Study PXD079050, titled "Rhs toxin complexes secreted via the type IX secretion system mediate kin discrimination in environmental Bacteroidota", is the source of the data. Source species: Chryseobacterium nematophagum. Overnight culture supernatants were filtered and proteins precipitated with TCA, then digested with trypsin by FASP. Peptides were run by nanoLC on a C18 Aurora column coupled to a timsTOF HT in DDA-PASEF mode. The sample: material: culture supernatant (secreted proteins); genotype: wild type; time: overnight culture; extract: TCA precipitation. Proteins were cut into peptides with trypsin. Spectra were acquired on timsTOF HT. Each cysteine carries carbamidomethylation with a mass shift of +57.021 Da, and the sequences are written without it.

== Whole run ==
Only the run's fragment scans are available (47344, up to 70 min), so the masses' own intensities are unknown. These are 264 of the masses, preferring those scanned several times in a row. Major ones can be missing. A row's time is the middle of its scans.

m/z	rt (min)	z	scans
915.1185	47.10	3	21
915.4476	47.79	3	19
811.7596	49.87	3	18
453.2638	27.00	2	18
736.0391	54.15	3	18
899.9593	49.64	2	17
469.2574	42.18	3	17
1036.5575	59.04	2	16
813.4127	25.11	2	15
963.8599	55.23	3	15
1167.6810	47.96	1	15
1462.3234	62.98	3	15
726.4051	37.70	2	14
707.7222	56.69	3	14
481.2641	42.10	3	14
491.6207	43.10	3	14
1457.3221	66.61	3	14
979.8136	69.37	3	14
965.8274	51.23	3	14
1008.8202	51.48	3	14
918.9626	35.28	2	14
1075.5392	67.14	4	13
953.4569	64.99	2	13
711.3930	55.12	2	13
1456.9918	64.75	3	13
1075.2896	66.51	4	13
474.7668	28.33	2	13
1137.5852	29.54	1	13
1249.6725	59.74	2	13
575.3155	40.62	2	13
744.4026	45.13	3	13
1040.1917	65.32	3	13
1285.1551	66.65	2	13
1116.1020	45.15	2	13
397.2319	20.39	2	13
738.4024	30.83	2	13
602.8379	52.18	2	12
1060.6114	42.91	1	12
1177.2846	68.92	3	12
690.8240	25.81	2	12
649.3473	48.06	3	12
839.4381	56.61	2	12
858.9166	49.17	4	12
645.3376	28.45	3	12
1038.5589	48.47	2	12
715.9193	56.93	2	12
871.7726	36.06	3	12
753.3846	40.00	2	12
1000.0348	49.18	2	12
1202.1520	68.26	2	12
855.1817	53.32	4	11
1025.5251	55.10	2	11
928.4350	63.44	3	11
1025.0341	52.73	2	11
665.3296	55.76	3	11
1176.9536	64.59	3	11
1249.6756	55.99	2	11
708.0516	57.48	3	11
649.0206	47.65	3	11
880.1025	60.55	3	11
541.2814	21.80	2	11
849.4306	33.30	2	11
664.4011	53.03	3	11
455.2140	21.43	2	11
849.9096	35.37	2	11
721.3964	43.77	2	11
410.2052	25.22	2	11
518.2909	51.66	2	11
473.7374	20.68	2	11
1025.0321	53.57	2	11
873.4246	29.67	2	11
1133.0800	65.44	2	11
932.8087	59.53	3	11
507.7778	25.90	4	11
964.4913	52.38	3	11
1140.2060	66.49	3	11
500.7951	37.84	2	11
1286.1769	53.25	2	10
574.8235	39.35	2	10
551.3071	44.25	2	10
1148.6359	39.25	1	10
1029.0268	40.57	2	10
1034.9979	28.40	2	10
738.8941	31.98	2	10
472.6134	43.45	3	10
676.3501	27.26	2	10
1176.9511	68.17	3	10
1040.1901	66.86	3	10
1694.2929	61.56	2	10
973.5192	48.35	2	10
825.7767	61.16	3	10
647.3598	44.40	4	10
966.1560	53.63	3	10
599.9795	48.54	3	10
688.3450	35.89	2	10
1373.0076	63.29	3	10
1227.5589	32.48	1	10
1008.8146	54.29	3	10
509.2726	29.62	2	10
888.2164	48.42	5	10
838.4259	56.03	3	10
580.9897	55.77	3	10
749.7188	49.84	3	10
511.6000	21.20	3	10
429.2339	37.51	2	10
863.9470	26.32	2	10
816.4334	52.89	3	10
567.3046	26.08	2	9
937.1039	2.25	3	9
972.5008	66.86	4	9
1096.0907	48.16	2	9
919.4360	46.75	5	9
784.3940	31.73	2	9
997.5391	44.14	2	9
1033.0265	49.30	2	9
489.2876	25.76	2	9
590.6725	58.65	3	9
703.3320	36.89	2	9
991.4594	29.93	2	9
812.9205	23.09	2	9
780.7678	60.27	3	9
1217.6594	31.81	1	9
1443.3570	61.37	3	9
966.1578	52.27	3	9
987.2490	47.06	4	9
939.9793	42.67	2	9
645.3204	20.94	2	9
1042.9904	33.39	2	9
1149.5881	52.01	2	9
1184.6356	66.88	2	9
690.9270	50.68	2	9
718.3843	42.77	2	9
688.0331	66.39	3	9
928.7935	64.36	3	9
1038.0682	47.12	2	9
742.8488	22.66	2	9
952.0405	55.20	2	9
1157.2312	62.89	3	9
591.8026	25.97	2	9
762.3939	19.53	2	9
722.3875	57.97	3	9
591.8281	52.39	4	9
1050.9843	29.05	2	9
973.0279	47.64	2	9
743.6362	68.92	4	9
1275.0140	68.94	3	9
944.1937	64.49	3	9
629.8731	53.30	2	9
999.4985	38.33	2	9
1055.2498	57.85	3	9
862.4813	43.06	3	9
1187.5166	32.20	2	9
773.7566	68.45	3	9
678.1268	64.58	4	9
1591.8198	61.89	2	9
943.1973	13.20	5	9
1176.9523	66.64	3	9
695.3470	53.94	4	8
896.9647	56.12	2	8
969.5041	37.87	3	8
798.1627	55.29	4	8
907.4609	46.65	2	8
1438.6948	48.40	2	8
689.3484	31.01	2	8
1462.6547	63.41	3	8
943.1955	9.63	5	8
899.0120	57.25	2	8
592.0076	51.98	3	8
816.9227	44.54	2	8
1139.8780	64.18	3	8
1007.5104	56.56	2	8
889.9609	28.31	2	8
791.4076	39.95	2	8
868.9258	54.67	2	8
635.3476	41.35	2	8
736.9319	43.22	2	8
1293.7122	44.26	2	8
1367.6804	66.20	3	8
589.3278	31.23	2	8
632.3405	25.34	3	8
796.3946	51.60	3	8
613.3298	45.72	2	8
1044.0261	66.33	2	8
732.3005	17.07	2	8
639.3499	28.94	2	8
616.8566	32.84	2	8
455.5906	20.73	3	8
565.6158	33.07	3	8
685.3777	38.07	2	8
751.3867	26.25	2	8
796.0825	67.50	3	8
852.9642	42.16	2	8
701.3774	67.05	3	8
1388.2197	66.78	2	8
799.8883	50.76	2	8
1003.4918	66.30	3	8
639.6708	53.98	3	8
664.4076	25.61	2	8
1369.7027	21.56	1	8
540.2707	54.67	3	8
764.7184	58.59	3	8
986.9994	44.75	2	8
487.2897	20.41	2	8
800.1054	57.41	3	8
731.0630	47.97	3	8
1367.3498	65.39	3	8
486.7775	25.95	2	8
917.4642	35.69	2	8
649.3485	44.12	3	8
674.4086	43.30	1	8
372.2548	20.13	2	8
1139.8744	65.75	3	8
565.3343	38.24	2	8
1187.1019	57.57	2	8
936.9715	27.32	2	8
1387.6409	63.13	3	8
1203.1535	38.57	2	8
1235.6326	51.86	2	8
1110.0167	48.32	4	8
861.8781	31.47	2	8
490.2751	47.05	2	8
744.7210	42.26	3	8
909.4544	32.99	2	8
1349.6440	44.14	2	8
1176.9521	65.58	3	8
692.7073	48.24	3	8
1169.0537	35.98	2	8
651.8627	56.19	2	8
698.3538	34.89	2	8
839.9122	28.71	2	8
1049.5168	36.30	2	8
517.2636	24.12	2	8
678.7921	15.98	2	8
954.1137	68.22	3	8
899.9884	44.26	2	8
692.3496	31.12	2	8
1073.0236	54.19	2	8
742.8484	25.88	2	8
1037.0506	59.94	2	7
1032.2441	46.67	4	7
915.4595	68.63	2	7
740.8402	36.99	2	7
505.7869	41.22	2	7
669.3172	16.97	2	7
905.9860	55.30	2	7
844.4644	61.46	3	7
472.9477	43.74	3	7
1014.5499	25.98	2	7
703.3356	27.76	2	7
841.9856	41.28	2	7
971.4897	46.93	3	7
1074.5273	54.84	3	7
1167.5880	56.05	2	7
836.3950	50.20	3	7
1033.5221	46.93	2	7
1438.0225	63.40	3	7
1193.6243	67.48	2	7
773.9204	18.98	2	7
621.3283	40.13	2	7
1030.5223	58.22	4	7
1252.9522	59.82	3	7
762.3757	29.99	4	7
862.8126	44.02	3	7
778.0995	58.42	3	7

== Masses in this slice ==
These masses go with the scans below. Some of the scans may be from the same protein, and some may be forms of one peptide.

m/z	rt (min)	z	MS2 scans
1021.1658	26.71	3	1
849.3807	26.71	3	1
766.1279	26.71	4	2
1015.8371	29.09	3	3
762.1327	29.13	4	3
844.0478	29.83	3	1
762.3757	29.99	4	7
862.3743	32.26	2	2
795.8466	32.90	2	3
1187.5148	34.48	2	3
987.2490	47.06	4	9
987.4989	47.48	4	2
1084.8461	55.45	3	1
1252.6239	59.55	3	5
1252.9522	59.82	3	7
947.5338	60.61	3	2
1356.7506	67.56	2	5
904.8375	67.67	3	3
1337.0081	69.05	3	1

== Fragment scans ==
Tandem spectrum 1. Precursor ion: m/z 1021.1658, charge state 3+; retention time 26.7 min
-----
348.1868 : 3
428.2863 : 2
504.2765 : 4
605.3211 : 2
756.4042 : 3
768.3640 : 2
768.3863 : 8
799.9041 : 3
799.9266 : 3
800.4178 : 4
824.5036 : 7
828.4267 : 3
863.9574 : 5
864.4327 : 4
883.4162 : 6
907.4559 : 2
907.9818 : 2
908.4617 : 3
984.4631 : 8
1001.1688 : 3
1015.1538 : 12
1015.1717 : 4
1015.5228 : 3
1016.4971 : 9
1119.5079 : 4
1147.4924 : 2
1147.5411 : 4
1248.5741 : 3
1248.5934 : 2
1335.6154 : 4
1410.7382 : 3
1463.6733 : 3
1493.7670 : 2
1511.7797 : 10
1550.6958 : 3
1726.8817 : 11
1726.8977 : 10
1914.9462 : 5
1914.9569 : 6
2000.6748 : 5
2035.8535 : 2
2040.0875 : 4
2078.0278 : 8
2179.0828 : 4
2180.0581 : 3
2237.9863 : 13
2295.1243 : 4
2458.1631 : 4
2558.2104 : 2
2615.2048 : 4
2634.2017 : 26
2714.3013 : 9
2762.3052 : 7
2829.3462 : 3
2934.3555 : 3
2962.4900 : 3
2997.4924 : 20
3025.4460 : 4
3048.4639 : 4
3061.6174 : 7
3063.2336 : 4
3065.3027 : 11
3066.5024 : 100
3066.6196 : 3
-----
Leading candidate: VTVKPNGKPVM[+15.9949]ENTSGASTYTDYTGVNSK
Est. probability: 0.99
Source protein: T9SS C-terminal target domain-containing protein (D1632_17425, A0A3M7L956)
Interpreted peaks:
y3	348.1868
y5	504.2765
y6	605.3211
y7	768.3863
y8	883.4162
y9	984.4631
y10	1147.5411
y11	1248.5741
y12	1335.6154
y14	1463.6733
y15	1550.6958
y21	2237.9863
y21++	1119.5079
y25	2634.2017
y26	2762.3052
b4	428.2863
b8	824.5036
b13	1410.7382
b14	1511.7797
b14++	756.4042
b15++	799.9041
b16++	828.4267
b17	1726.8817
b17++	863.9574
b18++	907.4559
b19	1914.9569
b20	2078.0278
b21	2179.0828
b24	2558.2104
b25	2615.2048
b26	2714.3013
b14-H2O	1493.7670
parent-H2O+++	1015.1538

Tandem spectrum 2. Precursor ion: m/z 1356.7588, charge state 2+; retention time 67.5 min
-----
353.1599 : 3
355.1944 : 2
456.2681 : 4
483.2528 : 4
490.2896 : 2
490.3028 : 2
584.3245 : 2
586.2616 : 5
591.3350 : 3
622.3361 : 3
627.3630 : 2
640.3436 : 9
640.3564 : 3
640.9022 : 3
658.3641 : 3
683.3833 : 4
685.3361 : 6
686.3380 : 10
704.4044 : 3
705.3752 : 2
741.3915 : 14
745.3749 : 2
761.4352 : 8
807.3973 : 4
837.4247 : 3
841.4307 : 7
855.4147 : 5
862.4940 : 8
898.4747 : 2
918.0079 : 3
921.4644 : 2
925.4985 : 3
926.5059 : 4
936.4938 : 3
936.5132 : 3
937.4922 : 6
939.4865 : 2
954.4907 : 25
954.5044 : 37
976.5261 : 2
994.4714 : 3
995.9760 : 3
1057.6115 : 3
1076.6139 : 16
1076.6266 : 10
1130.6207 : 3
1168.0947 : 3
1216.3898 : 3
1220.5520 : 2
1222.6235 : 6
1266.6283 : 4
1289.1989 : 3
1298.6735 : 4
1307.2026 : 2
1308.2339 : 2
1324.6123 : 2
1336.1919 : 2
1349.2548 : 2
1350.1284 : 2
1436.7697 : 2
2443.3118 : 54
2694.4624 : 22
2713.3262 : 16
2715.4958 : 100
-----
Leading candidate: VGIPSWTNVPTAVNTVTLTGLTELTK
Est. probability: 0.90
Source protein: T9SS C-terminal target domain-containing protein (D1632_17425, A0A3M7L956)
Interpreted peaks:
y4	490.2896
y5	591.3350
y7	761.4352
y8	862.4940
y10	1076.6139
y23	2443.3118
y25++	1307.2026
b6	640.3436
b7	741.3915
b9	954.5044
b14	1436.7697
y25-NH3++	1298.6735
b6-H2O	622.3361
b8-H2O	837.4247
b9-H2O	936.4938
b9-NH3	937.4922
a9	926.5059
int PTAVN	483.2528
int PSWTN	586.2616

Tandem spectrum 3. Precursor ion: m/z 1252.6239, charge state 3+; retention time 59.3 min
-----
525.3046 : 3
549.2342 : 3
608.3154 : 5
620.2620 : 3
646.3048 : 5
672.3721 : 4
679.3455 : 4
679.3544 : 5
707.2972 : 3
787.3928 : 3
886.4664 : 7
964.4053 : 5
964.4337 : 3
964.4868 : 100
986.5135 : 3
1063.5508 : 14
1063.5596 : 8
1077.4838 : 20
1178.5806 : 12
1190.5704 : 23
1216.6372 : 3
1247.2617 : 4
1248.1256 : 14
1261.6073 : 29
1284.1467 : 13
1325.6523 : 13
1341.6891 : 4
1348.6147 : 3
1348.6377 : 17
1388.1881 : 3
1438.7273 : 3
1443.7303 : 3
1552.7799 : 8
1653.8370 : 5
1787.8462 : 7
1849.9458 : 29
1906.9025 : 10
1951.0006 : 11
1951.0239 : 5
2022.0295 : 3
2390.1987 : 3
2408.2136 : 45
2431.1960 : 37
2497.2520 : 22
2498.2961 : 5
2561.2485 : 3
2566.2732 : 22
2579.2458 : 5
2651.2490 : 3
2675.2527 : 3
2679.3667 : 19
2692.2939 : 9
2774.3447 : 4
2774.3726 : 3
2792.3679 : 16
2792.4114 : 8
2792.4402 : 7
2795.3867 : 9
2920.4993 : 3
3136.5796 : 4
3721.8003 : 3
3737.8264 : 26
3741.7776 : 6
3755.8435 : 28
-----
Leading candidate: NGTFEASEQILASPTSTATPVTNLFDVPSTAYNGVR
Est. probability: 0.99
Source protein: T9SS C-terminal target domain-containing protein (D1632_17425, A0A3M7L956)
Interpreted peaks:
y5	608.3154
y6	679.3544
y9	964.4868
y10	1063.5508
y11	1178.5806
y12	1325.6523
y13	1438.7273
y14	1552.7799
y15	1653.8370
y17	1849.9458
y18	1951.0006
y19	2022.0295
y23	2408.2136
y24++	1248.1256
y25	2566.2732
y26	2679.3667
y27	2792.4402
y28	2920.4993
y30	3136.5796
b5	549.2342
b6	620.2620
b7	707.2972
b9	964.4053
b10	1077.4838
b11	1190.5704
b12	1261.6073
b13	1348.6377
b19	1906.9025
b24	2431.1960
b27	2792.3679
y23-H2O	2390.1987
b18-H2O	1787.8462
b25-NH3	2561.2485
b27-H2O	2774.3447
parent	3755.8435
int PVTNL	525.3046
int PVTNLF	672.3721

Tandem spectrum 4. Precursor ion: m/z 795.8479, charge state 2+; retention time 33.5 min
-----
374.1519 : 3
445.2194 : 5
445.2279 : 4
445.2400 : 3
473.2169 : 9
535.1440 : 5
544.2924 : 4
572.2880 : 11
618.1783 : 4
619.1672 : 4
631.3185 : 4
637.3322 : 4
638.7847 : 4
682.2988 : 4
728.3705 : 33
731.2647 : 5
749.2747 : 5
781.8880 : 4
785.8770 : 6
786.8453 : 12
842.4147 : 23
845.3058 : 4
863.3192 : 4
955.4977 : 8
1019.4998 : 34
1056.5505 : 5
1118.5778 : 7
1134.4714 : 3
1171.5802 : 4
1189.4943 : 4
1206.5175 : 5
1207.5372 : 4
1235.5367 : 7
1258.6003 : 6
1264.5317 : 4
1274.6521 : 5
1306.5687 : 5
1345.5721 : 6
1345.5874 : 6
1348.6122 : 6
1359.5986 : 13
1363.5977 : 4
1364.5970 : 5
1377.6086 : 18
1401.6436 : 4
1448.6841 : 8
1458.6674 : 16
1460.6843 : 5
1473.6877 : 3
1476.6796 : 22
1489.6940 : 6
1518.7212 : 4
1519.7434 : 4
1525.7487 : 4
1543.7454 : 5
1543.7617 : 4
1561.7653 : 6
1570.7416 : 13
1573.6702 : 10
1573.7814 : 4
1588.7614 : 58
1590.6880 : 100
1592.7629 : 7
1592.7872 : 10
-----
Leading candidate: CN[+0.9840]GSDTINPWSNPK
Est. probability: 0.98
Source protein: T9SS C-terminal target domain-containing protein (D1632_17425, A0A3M7L956)
Interpreted peaks:
y4	445.2400
y5	631.3185
y6	728.3705
y7	842.4147
y8	955.4977
y9	1056.5505
y10	1171.5802
y11	1258.6003
b5	535.1440
b7	749.2747
b8	863.3192
b6-H2O	618.1783
b6-NH3	619.1672
b7-H2O	731.2647
b8-H2O	845.3058
parent-H2O++	786.8453
parent	1590.6880

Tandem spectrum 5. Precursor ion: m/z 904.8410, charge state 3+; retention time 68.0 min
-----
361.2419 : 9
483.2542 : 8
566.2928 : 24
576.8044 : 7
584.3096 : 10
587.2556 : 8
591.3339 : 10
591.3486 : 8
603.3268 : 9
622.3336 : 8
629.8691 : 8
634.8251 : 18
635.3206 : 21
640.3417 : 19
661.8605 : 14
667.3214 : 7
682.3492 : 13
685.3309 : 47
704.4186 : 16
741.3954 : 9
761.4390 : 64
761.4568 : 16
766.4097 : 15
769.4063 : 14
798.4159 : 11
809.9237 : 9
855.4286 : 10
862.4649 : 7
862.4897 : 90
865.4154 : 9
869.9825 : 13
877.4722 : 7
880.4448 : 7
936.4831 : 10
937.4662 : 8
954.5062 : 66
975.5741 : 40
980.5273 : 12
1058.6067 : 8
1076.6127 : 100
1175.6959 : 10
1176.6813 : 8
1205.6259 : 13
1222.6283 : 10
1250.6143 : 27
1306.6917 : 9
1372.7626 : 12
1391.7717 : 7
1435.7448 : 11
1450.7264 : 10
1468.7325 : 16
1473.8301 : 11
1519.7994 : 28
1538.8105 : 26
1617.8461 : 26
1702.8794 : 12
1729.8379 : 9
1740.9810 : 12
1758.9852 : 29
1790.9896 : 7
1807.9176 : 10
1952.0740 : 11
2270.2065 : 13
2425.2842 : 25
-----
Same neutral mass as scan 2, in a different charge state and at about the same time. Recurring here: scan 2's b6, b7, b9, y5, y7, y8 and y10.
Leading candidate: VGIPSWTNVPTAVNTVTLTGLTELTK
Est. probability: 0.90
Source protein: T9SS C-terminal target domain-containing protein (D1632_17425, A0A3M7L956)
Interpreted peaks:
y3	361.2419
y5	591.3339
y6	704.4186
y7	761.4390
y8	862.4897
y9	975.5741
y10	1076.6127
y11	1175.6959
y17	1758.9852
b6	640.3417
b7	741.3954
b8	855.4286
b9	954.5062
b19	1952.0740
y10-H2O	1058.6067
y12-H2O++	629.8691
y13-H2O	1372.7626
y17-H2O	1740.9810
y23-H2O	2425.2842
b6-H2O	622.3336
b9-H2O	936.4831
b9-NH3	937.4662
b12-H2O	1205.6259
b15-H2O	1519.7994
int PTAVN	483.2542
int PSWTNV	685.3309

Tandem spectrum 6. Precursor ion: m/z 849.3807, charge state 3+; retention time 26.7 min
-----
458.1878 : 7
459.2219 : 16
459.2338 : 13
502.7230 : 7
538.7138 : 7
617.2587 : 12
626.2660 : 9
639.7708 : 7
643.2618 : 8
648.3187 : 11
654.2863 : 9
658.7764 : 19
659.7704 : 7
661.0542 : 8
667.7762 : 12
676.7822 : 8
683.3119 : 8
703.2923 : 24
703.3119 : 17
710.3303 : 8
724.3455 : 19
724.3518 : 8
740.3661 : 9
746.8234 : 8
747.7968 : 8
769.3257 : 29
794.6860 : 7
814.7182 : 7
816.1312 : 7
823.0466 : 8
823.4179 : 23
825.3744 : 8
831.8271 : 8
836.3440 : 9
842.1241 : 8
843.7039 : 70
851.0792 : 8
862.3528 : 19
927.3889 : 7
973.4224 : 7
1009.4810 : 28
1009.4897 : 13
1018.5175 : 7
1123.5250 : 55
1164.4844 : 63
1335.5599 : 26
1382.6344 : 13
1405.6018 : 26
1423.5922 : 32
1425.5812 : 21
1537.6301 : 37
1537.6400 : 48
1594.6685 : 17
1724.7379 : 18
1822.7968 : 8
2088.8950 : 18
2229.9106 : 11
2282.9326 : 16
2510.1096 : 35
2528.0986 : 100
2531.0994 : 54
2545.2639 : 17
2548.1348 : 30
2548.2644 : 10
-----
Leading candidate: RNSTPTM[+15.9949]CEASTANGEVEDYAVK
Est. probability: 0.90
Source protein: T9SS C-terminal target domain-containing protein (D1632_17425, A0A3M7L956)
Interpreted peaks:
y6	724.3518
y7	823.4179
y9	1009.4810
y10	1123.5250
y12++	648.3187
y13	1382.6344
b4	459.2338
b10	1164.4844
b11++	626.2660
b12++	676.7822
b13	1423.5922
b14	1537.6400
b14++	769.3257
b15	1594.6685
b16++	862.3528
b17	1822.7968
b20	2229.9106
y13-NH3++	683.3119
y16-H2O	1724.7379
b7-CH4SO	740.3661
b9-NH3++	538.7138
b11-H2O++	617.2587
b12-H2O++	667.7762
b13-H2O	1405.6018
b13-H2O++	703.2923
b21-H2O	2282.9326
parent-NH3+++	843.7039

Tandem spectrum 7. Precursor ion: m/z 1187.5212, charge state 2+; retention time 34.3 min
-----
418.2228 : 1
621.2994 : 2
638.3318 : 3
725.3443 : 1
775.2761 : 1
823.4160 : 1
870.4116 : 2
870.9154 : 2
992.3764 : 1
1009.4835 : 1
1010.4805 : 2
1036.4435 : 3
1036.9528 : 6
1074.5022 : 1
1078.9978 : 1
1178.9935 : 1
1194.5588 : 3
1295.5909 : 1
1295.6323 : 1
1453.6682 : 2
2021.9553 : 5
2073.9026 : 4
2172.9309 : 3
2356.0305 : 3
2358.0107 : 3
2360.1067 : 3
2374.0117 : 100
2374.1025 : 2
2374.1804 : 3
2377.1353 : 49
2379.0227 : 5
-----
Compared with scan 6, the neutral mass is about 172.09 Da lighter. The peaks in common include that scan's y7 and y9. Moved by the same mass: scan 6's b10 to 992.3764 (b9 here).
Leading candidate: NSTPTMCEASTANGEVEDYAVK
Est. probability: 0.90
Source protein: T9SS C-terminal target domain-containing protein (D1632_17425, A0A3M7L956)
Interpreted peaks:
y7	823.4160
y9	1009.4835
y11	1194.5588
y14	1453.6682
y19++	1036.4435
y20	2172.9309
b9	992.3764
b7-NH3	775.2761
parent-NH3++	1178.9935
parent	2374.0117
y19++ M+1	1036.9528

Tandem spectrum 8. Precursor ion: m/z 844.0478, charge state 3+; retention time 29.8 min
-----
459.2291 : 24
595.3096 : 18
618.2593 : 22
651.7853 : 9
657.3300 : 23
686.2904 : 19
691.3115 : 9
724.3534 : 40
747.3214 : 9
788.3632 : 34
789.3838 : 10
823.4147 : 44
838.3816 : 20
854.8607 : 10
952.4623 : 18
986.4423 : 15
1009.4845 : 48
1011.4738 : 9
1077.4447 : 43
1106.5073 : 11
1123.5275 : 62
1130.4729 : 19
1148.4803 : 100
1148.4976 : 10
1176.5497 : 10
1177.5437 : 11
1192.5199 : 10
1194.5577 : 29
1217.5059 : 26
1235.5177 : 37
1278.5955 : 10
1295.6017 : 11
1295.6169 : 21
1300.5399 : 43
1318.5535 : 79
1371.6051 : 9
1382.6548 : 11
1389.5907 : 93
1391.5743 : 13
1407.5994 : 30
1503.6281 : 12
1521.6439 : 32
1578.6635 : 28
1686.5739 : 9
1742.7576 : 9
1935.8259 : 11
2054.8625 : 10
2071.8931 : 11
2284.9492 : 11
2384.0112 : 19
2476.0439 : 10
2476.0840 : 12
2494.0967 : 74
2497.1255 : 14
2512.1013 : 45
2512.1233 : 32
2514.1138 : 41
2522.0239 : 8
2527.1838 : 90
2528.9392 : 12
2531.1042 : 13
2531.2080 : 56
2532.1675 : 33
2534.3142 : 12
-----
Relative to scan 6, this peptide measures about 16.00 Da lighter. The peaks in common include scan 6's b4, y6, y7, y9, y10 and y13. Shifted by that mass, divided by the ion's charge: scan 6's b10 to 1148.4803, b11++ to 618.2593, b13 to 1407.5994, b14 to 1521.6439, b15 to 1578.6635.
Leading candidate: RNSTPTMCEASTANGEVEDYAVK
Est. probability: 0.99
Source protein: T9SS C-terminal target domain-containing protein (D1632_17425, A0A3M7L956)
Interpreted peaks:
y5	595.3096
y6	724.3534
y7	823.4147
y8	952.4623
y9	1009.4845
y10	1123.5275
y11	1194.5577
y12	1295.6169
y13	1382.6548
y16	1742.7576
y19	2071.8931
b4	459.2291
b6	657.3300
b7	788.3632
b9	1077.4447
b10	1148.4803
b11	1235.5177
b11++	618.2593
b13	1407.5994
b14	1521.6439
b15	1578.6635
b18	1935.8259
b21	2284.9492
b22	2384.0112
b22++	1192.5199
y10-NH3	1106.5073
y11-H2O	1176.5497
y11-NH3	1177.5437
y12-NH3	1278.5955
y19-NH3	2054.8625
b11-H2O	1217.5059
b12-H2O	1318.5535
b13-H2O	1389.5907
b14-H2O	1503.6281
parent-NH3+++	838.3816

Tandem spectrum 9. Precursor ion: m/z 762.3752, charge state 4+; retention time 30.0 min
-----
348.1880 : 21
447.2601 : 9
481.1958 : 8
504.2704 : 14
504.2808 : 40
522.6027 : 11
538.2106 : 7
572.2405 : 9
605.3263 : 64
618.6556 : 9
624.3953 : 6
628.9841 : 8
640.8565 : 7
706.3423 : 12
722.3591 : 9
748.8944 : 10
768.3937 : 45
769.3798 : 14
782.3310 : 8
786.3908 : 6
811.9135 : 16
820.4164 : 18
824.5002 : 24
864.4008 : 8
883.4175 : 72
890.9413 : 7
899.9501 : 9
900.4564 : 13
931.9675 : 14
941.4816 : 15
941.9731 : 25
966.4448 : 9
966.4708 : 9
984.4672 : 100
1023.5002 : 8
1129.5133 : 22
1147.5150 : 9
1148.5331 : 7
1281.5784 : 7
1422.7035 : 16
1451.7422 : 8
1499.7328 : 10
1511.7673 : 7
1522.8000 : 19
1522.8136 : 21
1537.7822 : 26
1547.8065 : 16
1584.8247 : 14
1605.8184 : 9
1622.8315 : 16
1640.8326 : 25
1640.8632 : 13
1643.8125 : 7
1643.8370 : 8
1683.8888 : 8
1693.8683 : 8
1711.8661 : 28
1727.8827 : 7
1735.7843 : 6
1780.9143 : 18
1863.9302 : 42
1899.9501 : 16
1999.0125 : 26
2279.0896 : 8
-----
Compared with scan 1, this peptide measures about 15.00 Da lighter. The peaks in common include that scan's b8, y3, y5, y6, y7, y8 and y9. Shifted by that mass, divided by the ion's charge: scan 1's b14++ to 748.8944, b17 to 1711.8661, b18++ to 899.9501, b19 to 1899.9501.
Leading candidate: VTVKPNGKPVMEN[+0.9840]TSGASTYTDYTGVNSK
Est. probability: 0.95
Source protein: T9SS C-terminal target domain-containing protein (D1632_17425, A0A3M7L956)
Interpreted peaks:
y3	348.1880
y4	447.2601
y5	504.2808
y6	605.3263
y7	768.3937
y8	883.4175
y9	984.4672
b8	824.5002
b12++	640.8565
b14++	748.8944
b16	1640.8326
b17	1711.8661
b18++	899.9501
b19	1899.9501
b22	2279.0896
y10-H2O	1129.5133
b16-H2O	1622.8315
b16-H2O++	811.9135
b17-H2O	1693.8683
b19-H2O++	941.4816
b19-NH3++	941.9731
b20-NH3++	1023.5002
int TYTD	481.1958
int PVMEN[+0.9840]	572.2405
b18++ M+1	900.4564

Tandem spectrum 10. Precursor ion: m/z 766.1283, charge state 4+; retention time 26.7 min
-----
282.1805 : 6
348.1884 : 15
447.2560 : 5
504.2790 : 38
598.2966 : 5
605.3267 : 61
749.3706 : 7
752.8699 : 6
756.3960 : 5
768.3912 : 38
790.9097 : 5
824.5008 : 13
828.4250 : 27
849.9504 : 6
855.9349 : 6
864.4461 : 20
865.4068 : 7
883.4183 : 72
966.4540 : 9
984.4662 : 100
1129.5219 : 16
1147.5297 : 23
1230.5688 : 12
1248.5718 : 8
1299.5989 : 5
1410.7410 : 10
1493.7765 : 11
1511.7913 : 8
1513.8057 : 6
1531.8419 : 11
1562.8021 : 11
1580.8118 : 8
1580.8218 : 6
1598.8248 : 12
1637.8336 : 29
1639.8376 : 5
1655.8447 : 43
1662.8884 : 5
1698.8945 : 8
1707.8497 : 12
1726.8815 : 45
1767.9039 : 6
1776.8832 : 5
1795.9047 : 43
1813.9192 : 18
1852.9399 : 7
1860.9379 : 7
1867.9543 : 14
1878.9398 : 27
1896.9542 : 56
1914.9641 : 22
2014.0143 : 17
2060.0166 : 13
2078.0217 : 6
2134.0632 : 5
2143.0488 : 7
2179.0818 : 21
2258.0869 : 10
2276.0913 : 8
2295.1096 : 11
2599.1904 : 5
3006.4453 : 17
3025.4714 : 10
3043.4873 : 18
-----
The same neutral mass as scan 1, at another charge and at about the same time. Shared peaks include scan 1's y3, y5, y6, y7, y8, y9, y10 and y11.
Leading candidate: VTVKPNGKPVM[+15.9949]ENTSGASTYTDYTGVNSK
Est. probability: 0.99
Source protein: T9SS C-terminal target domain-containing protein (D1632_17425, A0A3M7L956)
Interpreted peaks:
y3	348.1884
y4	447.2560
y5	504.2790
y6	605.3267
y7	768.3912
y8	883.4183
y9	984.4662
y10	1147.5297
y11	1248.5718
b8	824.5008
b13	1410.7410
b14	1511.7913
b14++	756.3960
b15	1598.8248
b16	1655.8447
b16++	828.4250
b17	1726.8815
b18	1813.9192
b19	1914.9641
b20	2078.0217
b21	2179.0818
y8-H2O	865.4068
y9-H2O	966.4540
y10-H2O	1129.5219
y11-H2O	1230.5688
b3-H2O	282.1805
b14-H2O	1493.7765
b15-H2O	1580.8118
b15-H2O++	790.9097
b16-H2O	1637.8336
b17-CH4SO	1662.8884
b18-H2O	1795.9047
b19-H2O	1896.9542
b20-H2O	2060.0166
b22-H2O	2276.0913
b25-NH3++	1299.5989
a17	1698.8945

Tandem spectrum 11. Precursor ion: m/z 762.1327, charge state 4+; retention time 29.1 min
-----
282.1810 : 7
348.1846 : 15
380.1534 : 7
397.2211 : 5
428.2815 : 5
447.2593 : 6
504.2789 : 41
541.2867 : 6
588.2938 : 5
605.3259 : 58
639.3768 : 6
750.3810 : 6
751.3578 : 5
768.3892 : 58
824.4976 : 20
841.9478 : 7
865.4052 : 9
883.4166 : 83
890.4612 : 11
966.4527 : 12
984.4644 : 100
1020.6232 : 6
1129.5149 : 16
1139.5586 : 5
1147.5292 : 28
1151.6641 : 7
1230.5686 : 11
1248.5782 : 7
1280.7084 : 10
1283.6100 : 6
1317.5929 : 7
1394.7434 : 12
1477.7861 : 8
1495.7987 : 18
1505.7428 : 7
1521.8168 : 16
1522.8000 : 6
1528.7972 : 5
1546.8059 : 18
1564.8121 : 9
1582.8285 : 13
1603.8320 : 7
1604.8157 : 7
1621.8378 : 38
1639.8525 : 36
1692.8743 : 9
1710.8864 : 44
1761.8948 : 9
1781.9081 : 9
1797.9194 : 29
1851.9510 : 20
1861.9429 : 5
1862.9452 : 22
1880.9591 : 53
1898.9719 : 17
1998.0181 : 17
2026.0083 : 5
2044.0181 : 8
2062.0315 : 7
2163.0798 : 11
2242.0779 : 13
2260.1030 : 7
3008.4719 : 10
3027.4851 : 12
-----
Relative to scan 9, this peptide measures about 0.97 Da lighter. The peaks in common include scan 9's b8, y3, y4, y5, y6, y7, y8 and y9. Moved by the same mass: that scan's b16 to 1639.8525, b17 to 1710.8864, b19 to 1898.9719.
Leading candidate: VTVKPNGKPVMENTSGASTYTDYTGVNSK
Est. probability: 0.99
Source protein: T9SS C-terminal target domain-containing protein (D1632_17425, A0A3M7L956)
Interpreted peaks:
y3	348.1846
y4	447.2593
y5	504.2789
y6	605.3259
y7	768.3892
y8	883.4166
y9	984.4644
y10	1147.5292
y11	1248.5782
b8	824.4976
b10	1020.6232
b11	1151.6641
b12	1280.7084
b13	1394.7434
b14	1495.7987
b15	1582.8285
b16	1639.8525
b17	1710.8864
b18	1797.9194
b19	1898.9719
b20	2062.0315
b21	2163.0798
b22++	1139.5586
y6-NH3	588.2938
y7-H2O	750.3810
y7-NH3	751.3578
y8-H2O	865.4052
y9-H2O	966.4527
y10-H2O	1129.5149
y11-H2O	1230.5686
y12-H2O	1317.5929
b3-H2O	282.1810
b14-H2O	1477.7861
b15-H2O	1564.8121
b16-H2O	1621.8378
b17-H2O	1692.8743
b18-H2O++	890.4612
b19-H2O	1880.9591
b20-H2O	2044.0181
b22-H2O	2260.1030
int KPNG	397.2211

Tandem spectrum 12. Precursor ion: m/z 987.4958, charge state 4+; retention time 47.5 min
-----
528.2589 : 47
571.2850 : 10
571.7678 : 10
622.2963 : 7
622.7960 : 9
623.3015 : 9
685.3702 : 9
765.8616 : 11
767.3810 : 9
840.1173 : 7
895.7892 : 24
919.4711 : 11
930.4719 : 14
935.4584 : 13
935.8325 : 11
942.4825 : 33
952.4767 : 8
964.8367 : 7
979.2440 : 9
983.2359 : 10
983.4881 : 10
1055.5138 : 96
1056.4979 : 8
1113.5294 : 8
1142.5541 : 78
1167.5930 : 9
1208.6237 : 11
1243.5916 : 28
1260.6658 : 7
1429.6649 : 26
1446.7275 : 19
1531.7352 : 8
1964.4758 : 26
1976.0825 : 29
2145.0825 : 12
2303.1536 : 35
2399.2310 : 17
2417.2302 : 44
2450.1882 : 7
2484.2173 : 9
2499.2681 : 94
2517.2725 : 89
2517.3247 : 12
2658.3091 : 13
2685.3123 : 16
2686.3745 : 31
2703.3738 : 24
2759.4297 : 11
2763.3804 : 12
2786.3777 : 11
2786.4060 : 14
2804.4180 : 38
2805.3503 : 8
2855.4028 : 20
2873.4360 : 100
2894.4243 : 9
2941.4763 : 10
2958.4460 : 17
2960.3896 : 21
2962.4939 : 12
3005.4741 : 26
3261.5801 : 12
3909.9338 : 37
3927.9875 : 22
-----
Leading candidate: LRPCNTTVPGAPTVSGITHNAASITWTSPGDTTYFVR as its M+1 isotope
Est. probability: 0.80
Close rivals: LRPCNTTVPGAPTVSGITHN[+0.9840]AASITWTSPGDTTYFVR (0.05)
Source protein: T9SS C-terminal target domain-containing protein (D1632_17425, A0A3M7L956)
Interpreted peaks, taking the likeliest candidate:
y5	685.3702
y9	1055.5138
y9++	528.2589
y10	1142.5541
y10++	571.7678
y11	1243.5916
y11++	622.2963
y12	1429.6649
y13++	765.8616
b8	942.4825
b11	1167.5930
b21	2145.0825
b23	2303.1536
b24++	1208.6237
b25	2517.2725
b26	2703.3738
b27	2804.4180
b27+++	935.4584
b32	3261.5801
b5-H2O	623.3015
b14-H2O	1446.7275
b15-H2O++	767.3810
b24-NH3	2399.2310
b25-H2O	2499.2681
b26-H2O	2685.3123
b26-NH3	2686.3745
b27-H2O	2786.4060
b28-H2O	2873.4360
y11++ M+1	622.7960

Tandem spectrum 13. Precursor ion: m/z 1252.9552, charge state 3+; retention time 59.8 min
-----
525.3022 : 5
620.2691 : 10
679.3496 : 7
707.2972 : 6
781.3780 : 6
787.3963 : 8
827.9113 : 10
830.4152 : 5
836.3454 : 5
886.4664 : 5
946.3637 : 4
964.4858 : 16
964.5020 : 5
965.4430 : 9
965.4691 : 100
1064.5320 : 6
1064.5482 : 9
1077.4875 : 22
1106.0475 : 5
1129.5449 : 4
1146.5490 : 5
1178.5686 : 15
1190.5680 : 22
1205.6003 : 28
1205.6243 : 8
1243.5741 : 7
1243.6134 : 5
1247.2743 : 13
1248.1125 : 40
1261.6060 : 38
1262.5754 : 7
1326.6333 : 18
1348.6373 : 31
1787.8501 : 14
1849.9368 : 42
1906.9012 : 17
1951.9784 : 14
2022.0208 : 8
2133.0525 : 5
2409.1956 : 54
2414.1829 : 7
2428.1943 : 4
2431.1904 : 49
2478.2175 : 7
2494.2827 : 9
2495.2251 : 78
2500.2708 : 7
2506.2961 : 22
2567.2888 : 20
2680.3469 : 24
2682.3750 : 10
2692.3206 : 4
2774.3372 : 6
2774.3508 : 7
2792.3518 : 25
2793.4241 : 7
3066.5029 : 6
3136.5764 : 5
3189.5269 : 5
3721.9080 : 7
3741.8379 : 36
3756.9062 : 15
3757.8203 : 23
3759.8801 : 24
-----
Against scan 3, this peptide measures about 0.99 Da heavier. Shared peaks include that scan's b7, b10, b11, b12, b13, b19, b24 and b27. Shifted by that mass: that scan's y9 to 965.4691, y10 to 1064.5320, y12 to 1326.6333, y18 to 1951.9784, y23 to 2409.1956.
Leading candidate: NGTFEASEQILASPTSTATPVTNLFDVPSTAYN[+0.9840]GVR
Est. probability: 0.60
Source protein: T9SS C-terminal target domain-containing protein (D1632_17425, A0A3M7L956), if the peptide is right
Interpreted peaks:
y7	781.3780
y9	965.4691
y10	1064.5320
y12	1326.6333
y15++	827.9113
y18	1951.9784
y21++	1106.0475
y23	2409.1956
y25	2567.2888
y26	2680.3469
y27	2793.4241
b6	620.2691
b7	707.2972
b8	836.3454
b10	1077.4875
b11	1190.5680
b12	1261.6060
b13	1348.6373
b19	1906.9012
b24	2431.1904
b27	2792.3518
y24-H2O	2478.2175
b12-H2O	1243.6134
b18-H2O	1787.8501
b24-NH3	2414.1829
b27-H2O	2774.3508
parent-NH3+++	1247.2743
int PVTNL	525.3022

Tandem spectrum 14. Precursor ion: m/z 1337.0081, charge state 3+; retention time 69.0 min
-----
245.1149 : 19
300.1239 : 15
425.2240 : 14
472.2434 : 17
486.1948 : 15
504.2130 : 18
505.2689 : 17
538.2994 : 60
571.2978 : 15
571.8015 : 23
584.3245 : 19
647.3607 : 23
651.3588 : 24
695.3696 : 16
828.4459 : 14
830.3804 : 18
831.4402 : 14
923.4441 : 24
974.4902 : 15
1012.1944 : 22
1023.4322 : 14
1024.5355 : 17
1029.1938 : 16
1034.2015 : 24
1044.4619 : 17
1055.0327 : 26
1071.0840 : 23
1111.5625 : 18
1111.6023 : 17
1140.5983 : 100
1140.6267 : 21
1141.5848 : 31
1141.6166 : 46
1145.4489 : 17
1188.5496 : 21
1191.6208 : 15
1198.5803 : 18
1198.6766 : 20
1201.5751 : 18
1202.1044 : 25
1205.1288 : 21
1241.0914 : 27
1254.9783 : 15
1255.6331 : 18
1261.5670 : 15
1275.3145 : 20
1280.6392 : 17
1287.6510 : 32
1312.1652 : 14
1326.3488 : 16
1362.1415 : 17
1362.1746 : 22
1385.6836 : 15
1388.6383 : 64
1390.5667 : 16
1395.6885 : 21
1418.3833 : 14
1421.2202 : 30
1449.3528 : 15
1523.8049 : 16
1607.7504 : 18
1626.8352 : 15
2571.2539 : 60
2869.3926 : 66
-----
Leading candidate: TCELPPPGLTITNLTPTTAEIEWDAFPGATYILSYR
Est. probability: 0.60
Source protein: T9SS C-terminal target domain-containing protein (D1632_17425, A0A3M7L956), if the peptide is right
Interpreted peaks:
y4	538.2994
y10	1140.5983
y11	1287.6510
b4	504.2130
b12	1280.6392
b26	2869.3926
b4-H2O	486.1948

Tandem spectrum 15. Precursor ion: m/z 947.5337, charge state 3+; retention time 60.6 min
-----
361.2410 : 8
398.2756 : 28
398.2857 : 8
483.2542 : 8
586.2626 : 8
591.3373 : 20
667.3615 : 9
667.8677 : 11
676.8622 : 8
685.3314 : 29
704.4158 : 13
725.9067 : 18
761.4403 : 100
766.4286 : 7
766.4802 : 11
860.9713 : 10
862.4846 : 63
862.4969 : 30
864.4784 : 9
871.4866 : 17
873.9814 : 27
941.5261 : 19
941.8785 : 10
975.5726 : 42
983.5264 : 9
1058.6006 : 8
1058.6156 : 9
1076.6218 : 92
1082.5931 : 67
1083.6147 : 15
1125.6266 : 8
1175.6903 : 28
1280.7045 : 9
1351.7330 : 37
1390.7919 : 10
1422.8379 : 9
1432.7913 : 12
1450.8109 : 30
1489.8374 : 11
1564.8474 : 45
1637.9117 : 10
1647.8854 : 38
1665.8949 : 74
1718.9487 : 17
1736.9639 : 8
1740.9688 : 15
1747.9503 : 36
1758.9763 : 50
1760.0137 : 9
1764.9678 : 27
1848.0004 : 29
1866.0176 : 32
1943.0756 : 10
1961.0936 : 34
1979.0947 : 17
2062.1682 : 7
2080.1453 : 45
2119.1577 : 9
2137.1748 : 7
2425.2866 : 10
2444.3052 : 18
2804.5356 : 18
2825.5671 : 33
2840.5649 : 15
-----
Compared with scan 2, this peptide measures about 128.08 Da heavier. Recurring here: scan 2's y5, y7, y8 and y10. Moved by the same mass: that scan's b9 to 1082.5931 (b10 here), b14 to 1564.8474 (b15 here).
Leading candidate: KVGIPSWTNVPTAVNTVTLTGLTELTK
Est. probability: 0.99
Source protein: T9SS C-terminal target domain-containing protein (D1632_17425, A0A3M7L956)
Interpreted peaks:
y3	361.2410
y5	591.3373
y6	704.4158
y7	761.4403
y8	862.4846
y9	975.5726
y10	1076.6218
y11	1175.6903
y13	1390.7919
y14	1489.8374
y17	1758.9763
b4	398.2756
b9	983.5264
b10	1082.5931
b12	1280.7045
b13	1351.7330
b14	1450.8109
b14++	725.9067
b15	1564.8474
b16	1665.8949
b17	1764.9678
b18	1866.0176
b19	1979.0947
b20	2080.1453
b21	2137.1748
b22++	1125.6266
y10-H2O	1058.6156
y17-H2O	1740.9688
y17-NH3++	871.4866
y23-H2O	2425.2866
b9-H2O++	483.2542
b13-H2O++	667.3615
b13-NH3++	667.8677
b14-H2O	1432.7913
b16-H2O	1647.8854
b17-NH3	1747.9503
b17-H2O++	873.9814
b18-H2O	1848.0004
b19-H2O	1961.0936
b20-H2O	2062.1682
b21-H2O	2119.1577
a17	1736.9639
parent-H2O+++	941.5261
parent	2840.5649
int PSWTN	586.2626
int PSWTNV	685.3314

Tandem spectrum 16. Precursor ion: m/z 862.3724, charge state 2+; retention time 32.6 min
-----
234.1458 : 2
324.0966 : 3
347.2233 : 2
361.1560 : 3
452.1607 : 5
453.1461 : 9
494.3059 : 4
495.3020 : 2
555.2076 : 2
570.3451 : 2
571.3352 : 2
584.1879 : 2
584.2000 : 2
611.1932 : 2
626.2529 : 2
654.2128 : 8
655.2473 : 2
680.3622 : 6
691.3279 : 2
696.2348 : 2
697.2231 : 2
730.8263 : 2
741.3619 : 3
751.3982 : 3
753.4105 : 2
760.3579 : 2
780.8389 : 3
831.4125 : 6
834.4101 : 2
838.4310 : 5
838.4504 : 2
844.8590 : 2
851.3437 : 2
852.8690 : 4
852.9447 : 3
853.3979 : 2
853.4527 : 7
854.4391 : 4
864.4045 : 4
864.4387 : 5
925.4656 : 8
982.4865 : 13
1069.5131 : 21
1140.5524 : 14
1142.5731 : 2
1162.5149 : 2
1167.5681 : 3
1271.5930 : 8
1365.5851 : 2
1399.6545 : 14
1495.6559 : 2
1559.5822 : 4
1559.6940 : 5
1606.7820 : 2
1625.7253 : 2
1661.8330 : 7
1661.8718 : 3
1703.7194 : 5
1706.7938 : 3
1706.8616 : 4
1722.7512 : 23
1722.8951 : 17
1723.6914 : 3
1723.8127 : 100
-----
Leading candidate: YCQ[+0.9840]MASGSSAGEFISK
Est. probability: 0.60
Close rivals: YCQMASGSSAGEFISK as its M+1 isotope (0.35)
Source protein: T9SS C-terminal target domain-containing protein (D1632_17425, A0A3M7L956)
Interpreted peaks, taking the likeliest candidate:
y2	234.1458
y6	680.3622
y7	751.3982
y8	838.4310
y9	925.4656
y10	982.4865
y11	1069.5131
y12	1140.5524
y13	1271.5930
y15++	780.8389
b2	324.0966
b3	453.1461
b4	584.1879

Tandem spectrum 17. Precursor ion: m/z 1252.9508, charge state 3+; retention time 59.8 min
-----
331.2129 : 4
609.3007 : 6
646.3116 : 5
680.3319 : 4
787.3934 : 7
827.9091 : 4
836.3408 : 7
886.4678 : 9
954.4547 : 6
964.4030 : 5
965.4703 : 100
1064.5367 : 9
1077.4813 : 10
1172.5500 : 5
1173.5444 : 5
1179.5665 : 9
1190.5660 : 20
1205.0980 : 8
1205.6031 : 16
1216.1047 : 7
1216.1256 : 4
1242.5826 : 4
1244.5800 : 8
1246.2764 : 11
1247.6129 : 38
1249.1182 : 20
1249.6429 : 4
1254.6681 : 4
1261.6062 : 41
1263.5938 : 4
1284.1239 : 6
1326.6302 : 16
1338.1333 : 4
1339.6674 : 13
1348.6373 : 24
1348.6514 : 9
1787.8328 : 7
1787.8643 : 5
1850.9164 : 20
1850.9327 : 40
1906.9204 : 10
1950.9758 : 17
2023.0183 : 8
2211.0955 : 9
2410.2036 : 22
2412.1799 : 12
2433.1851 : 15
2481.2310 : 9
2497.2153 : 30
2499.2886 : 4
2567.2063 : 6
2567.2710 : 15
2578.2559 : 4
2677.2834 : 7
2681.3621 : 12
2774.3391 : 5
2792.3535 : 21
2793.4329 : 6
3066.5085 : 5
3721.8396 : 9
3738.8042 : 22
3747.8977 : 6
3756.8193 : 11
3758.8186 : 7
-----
Relative to scan 3, the neutral mass is about 0.98 Da heavier. The peaks in common include scan 3's b9, b10, b11, b12, b13, b19 and b27. Moved by the same mass: scan 3's y5 to 609.3007, y6 to 680.3319, y9 to 965.4703, y10 to 1064.5367, y11 to 1179.5665.
Leading candidate: NGTFEASEQILASPTSTATPVTNLFDVPSTAYN[+0.9840]GVR
Est. probability: 0.90
Source protein: T9SS C-terminal target domain-containing protein (D1632_17425, A0A3M7L956)
Interpreted peaks:
y3	331.2129
y5	609.3007
y6	680.3319
y9	965.4703
y10	1064.5367
y11	1179.5665
y12	1326.6302
y15++	827.9091
y17	1850.9327
y19	2023.0183
y21	2211.0955
y23++	1205.0980
y25	2567.2710
y25++	1284.1239
y27	2793.4329
b8	836.3408
b9	964.4030
b10	1077.4813
b11	1190.5660
b12	1261.6062
b13	1348.6373
b19	1906.9204
b25	2578.2559
b27	2792.3535
b11-H2O	1172.5500
b11-NH3	1173.5444
b12-NH3	1244.5800
b18-H2O	1787.8328
b27-H2O	2774.3391
parent	3756.8193
y23++ M+1	1205.6031

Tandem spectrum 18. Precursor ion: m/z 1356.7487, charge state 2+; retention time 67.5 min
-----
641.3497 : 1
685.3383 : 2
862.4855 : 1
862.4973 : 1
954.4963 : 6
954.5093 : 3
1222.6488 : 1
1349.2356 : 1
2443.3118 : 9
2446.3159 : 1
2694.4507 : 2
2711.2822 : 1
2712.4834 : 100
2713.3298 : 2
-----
Same precursor as scan 2 and at about the same time. Shared peaks include that scan's b9, y8 and y23.
Leading candidate: VGIPSWTNVPTAVNTVTLTGLTELTK
Est. probability: 0.60
Source protein: T9SS C-terminal target domain-containing protein (D1632_17425, A0A3M7L956), if the peptide is right
Interpreted peaks:
y8	862.4855
y23	2443.3118
b9	954.5093
parent	2712.4834

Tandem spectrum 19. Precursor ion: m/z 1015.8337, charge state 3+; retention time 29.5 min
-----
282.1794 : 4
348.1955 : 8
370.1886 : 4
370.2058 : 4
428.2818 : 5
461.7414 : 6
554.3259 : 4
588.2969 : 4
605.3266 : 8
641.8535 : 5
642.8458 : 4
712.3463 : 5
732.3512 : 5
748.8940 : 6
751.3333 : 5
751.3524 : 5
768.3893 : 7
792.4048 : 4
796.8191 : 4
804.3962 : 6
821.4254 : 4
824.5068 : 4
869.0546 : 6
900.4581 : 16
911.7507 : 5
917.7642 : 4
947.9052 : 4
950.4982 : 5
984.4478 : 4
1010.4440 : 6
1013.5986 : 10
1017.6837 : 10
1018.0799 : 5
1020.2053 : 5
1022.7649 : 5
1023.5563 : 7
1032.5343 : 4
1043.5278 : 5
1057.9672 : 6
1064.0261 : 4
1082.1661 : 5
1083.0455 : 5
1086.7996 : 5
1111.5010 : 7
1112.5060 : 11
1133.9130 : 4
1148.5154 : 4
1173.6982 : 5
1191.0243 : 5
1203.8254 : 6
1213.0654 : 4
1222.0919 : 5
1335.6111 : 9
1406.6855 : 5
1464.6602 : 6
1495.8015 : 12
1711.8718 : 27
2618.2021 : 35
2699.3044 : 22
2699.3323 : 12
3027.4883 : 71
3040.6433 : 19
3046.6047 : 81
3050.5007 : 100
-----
The same neutral mass as scan 11, at another charge and at about the same time. Recurring here: scan 11's b8, b14, y6, y7 and y9.
Leading candidate: VTVKPNGKPVMENTSGASTYTDYTGVNSK
Est. probability: 0.90
Source protein: T9SS C-terminal target domain-containing protein (D1632_17425, A0A3M7L956)
Interpreted peaks:
y6	605.3266
y7	768.3893
y9	984.4478
y12	1335.6111
y18++	947.9052
y21++	1111.5010
y25	2618.2021
b4	428.2818
b8	824.5068
b14	1495.8015
b27++	1406.6855
y6-NH3	588.2969
y7-NH3	751.3524
b3-H2O	282.1794

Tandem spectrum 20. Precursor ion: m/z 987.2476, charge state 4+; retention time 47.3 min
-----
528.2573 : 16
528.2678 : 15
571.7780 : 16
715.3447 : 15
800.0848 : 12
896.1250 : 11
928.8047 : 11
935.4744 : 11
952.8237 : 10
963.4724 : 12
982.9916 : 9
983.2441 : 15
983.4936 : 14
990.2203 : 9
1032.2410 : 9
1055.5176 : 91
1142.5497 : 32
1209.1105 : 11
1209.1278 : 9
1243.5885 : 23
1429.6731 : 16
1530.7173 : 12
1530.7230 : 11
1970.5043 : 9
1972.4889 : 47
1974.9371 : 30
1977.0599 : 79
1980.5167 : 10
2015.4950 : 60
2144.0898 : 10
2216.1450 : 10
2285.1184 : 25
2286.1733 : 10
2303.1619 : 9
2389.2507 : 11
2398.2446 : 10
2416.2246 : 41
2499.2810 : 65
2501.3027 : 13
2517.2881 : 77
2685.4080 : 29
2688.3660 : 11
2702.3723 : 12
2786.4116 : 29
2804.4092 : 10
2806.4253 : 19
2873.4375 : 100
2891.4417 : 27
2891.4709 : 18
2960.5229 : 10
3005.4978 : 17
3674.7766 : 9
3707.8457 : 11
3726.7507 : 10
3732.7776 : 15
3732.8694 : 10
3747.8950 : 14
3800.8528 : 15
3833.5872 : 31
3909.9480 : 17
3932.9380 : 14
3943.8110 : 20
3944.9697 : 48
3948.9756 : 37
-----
Leading candidate: LRPCNTTVPGAPTVSGITHNAASITWTSPGDTTYFVR
Est. probability: 0.60
Source protein: T9SS C-terminal target domain-containing protein (D1632_17425, A0A3M7L956), if the peptide is right
Interpreted peaks:
y9	1055.5176
y9++	528.2573
y10	1142.5497
y10++	571.7780
y11	1243.5885
y12	1429.6731
y12++	715.3447
y13	1530.7230
b22	2216.1450
b23	2303.1619
b24	2416.2246
b25	2517.2881
b27	2804.4092
b27+++	935.4744
b28	2891.4417
b23-H2O	2285.1184
b24-H2O	2398.2446
b25-H2O	2499.2810
b27-H2O	2786.4116
b28-H2O	2873.4375
parent-NH3++++	982.9916
parent-NH3++++ M+1	983.2441
parent-NH3++++ M+2	983.4936

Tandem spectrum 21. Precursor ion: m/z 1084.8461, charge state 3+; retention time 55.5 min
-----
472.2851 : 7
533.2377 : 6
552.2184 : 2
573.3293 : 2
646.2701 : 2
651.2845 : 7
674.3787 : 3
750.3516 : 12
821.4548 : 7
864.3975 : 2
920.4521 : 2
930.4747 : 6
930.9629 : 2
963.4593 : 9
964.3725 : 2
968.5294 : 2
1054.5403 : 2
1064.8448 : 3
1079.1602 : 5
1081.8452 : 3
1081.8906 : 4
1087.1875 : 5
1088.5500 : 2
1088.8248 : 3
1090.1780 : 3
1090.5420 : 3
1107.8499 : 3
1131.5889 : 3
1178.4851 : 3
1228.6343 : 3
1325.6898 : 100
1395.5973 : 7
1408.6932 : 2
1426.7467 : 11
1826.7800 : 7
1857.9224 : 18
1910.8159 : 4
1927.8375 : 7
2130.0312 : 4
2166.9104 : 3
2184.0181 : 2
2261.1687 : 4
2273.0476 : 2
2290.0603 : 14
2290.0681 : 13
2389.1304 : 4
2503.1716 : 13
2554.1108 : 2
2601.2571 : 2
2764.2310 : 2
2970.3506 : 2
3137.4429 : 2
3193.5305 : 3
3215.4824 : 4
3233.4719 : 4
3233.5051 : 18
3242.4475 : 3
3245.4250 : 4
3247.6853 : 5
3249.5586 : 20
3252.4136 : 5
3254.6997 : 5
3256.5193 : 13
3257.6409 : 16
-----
Leading candidate: YEMQVVNVCNGTPGNYTPPYFFTTPTVR
Est. probability: 0.99
Source protein: T9SS C-terminal target domain-containing protein (D1632_17425, A0A3M7L956)
Interpreted peaks:
y4	472.2851
y5	573.3293
y6	674.3787
y7	821.4548
y8	968.5294
y9	1131.5889
y10	1228.6343
y11	1325.6898
y12	1426.7467
y16	1857.9224
y19	2130.0312
y20	2290.0603
y21	2389.1304
y22	2503.1716
b4	552.2184
b5	651.2845
b6	750.3516
b7	864.3975
b8	963.4593
b12	1395.5973
b16	1826.7800
b17	1927.8375
y16-H2O++	920.4521
y20-NH3	2273.0476
b17-NH3	1910.8159
b24-NH3	2764.2310
parent-NH3+++	1079.1602
int PGNYT	533.2377

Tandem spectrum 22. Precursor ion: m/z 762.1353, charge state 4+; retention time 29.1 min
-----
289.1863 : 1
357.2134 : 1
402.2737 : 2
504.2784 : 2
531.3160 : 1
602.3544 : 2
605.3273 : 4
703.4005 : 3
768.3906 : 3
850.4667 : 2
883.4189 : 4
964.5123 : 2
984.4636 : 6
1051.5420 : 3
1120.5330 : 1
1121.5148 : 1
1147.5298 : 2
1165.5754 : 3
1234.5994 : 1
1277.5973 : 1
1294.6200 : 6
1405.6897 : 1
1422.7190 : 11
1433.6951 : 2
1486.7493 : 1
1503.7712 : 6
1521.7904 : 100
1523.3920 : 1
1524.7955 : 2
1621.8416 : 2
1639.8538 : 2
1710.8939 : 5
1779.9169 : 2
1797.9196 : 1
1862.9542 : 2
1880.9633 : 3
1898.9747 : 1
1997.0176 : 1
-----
The same precursor as scan 11 and at about the same time. The peaks in common include scan 11's b18, b19, y5, y6, y7, y8, y9 and y10.
Leading candidate: VTVKPNGKPVMENTSGASTYTDYTGVNSK
Est. probability: 0.90
Source protein: T9SS C-terminal target domain-containing protein (D1632_17425, A0A3M7L956)
Interpreted peaks:
y5	504.2784
y6	605.3273
y7	768.3906
y8	883.4189
y9	984.4636
y10	1147.5298
b16	1639.8538
b17	1710.8939
b18	1797.9196
b19	1898.9747
b16-H2O	1621.8416
b18-H2O	1779.9169
b19-H2O	1880.9633
Another precursor seems to contribute: VKENSNFTAELAAK (2+, m/z 761.40): y3 289.1863, b3 357.2134, y4 402.2737, y5 531.3160, y6 602.3544, y7 703.4005, y8 850.4667, y9 964.5123, y10 1051.5420, b10 1120.5330, y13 1422.7190

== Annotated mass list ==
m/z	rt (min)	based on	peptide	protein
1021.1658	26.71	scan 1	VTVKPNGKPVM[+15.9949]ENTSGASTYTDYTGVNSK	T9SS C-terminal target domain-containing protein (A0A3M7L956)
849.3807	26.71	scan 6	RNSTPTM[+15.9949]CEASTANGEVEDYAVK	T9SS C-terminal target domain-containing protein (A0A3M7L956)
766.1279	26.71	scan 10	VTVKPNGKPVM[+15.9949]ENTSGASTYTDYTGVNSK	T9SS C-terminal target domain-containing protein (A0A3M7L956)
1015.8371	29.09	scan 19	VTVKPNGKPVMENTSGASTYTDYTGVNSK	T9SS C-terminal target domain-containing protein (A0A3M7L956)
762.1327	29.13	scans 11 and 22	VTVKPNGKPVMENTSGASTYTDYTGVNSK	T9SS C-terminal target domain-containing protein (A0A3M7L956)
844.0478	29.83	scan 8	RNSTPTMCEASTANGEVEDYAVK	T9SS C-terminal target domain-containing protein (A0A3M7L956)
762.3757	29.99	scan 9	VTVKPNGKPVMEN[+0.9840]TSGASTYTDYTGVNSK	T9SS C-terminal target domain-containing protein (A0A3M7L956)
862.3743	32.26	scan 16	YCQ[+0.9840]MASGSSAGEFISK (uncertain)	T9SS C-terminal target domain-containing protein (A0A3M7L956)
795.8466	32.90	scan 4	CN[+0.9840]GSDTINPWSNPK	T9SS C-terminal target domain-containing protein (A0A3M7L956)
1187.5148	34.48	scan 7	NSTPTMCEASTANGEVEDYAVK	T9SS C-terminal target domain-containing protein (A0A3M7L956)
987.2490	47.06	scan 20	LRPCNTTVPGAPTVSGITHNAASITWTSPGDTTYFVR (uncertain)	T9SS C-terminal target domain-containing protein (A0A3M7L956), if the peptide is right
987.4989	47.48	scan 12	LRPCNTTVPGAPTVSGITHNAASITWTSPGDTTYFVR as its M+1 isotope (uncertain)	T9SS C-terminal target domain-containing protein (A0A3M7L956)
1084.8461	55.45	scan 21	YEMQVVNVCNGTPGNYTPPYFFTTPTVR	T9SS C-terminal target domain-containing protein (A0A3M7L956)
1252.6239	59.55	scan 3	NGTFEASEQILASPTSTATPVTNLFDVPSTAYNGVR	T9SS C-terminal target domain-containing protein (A0A3M7L956)
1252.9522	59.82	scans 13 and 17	NGTFEASEQILASPTSTATPVTNLFDVPSTAYN[+0.9840]GVR	T9SS C-terminal target domain-containing protein (A0A3M7L956)
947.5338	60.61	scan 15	KVGIPSWTNVPTAVNTVTLTGLTELTK	T9SS C-terminal target domain-containing protein (A0A3M7L956)
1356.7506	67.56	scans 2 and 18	VGIPSWTNVPTAVNTVTLTGLTELTK	T9SS C-terminal target domain-containing protein (A0A3M7L956)
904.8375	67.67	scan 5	VGIPSWTNVPTAVNTVTLTGLTELTK	T9SS C-terminal target domain-containing protein (A0A3M7L956)
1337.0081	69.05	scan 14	TCELPPPGLTITNLTPTTAEIEWDAFPGATYILSYR (uncertain)	T9SS C-terminal target domain-containing protein (A0A3M7L956), if the peptide is right

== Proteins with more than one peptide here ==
- Scans 1, 2, 3, 4, 5, 6, 7, 8, 9, 10, 11, 12, 15, 16, 17, 19, 21 and 22: 10 peptides of T9SS C-terminal target domain-containing protein (D1632_17425, A0A3M7L956). These scans cover residues 915-950, 960-1019, 1158-1171 and 1214-1313 of its 1504 residues. Scans 13, 14, 18 and 20 may belong here too.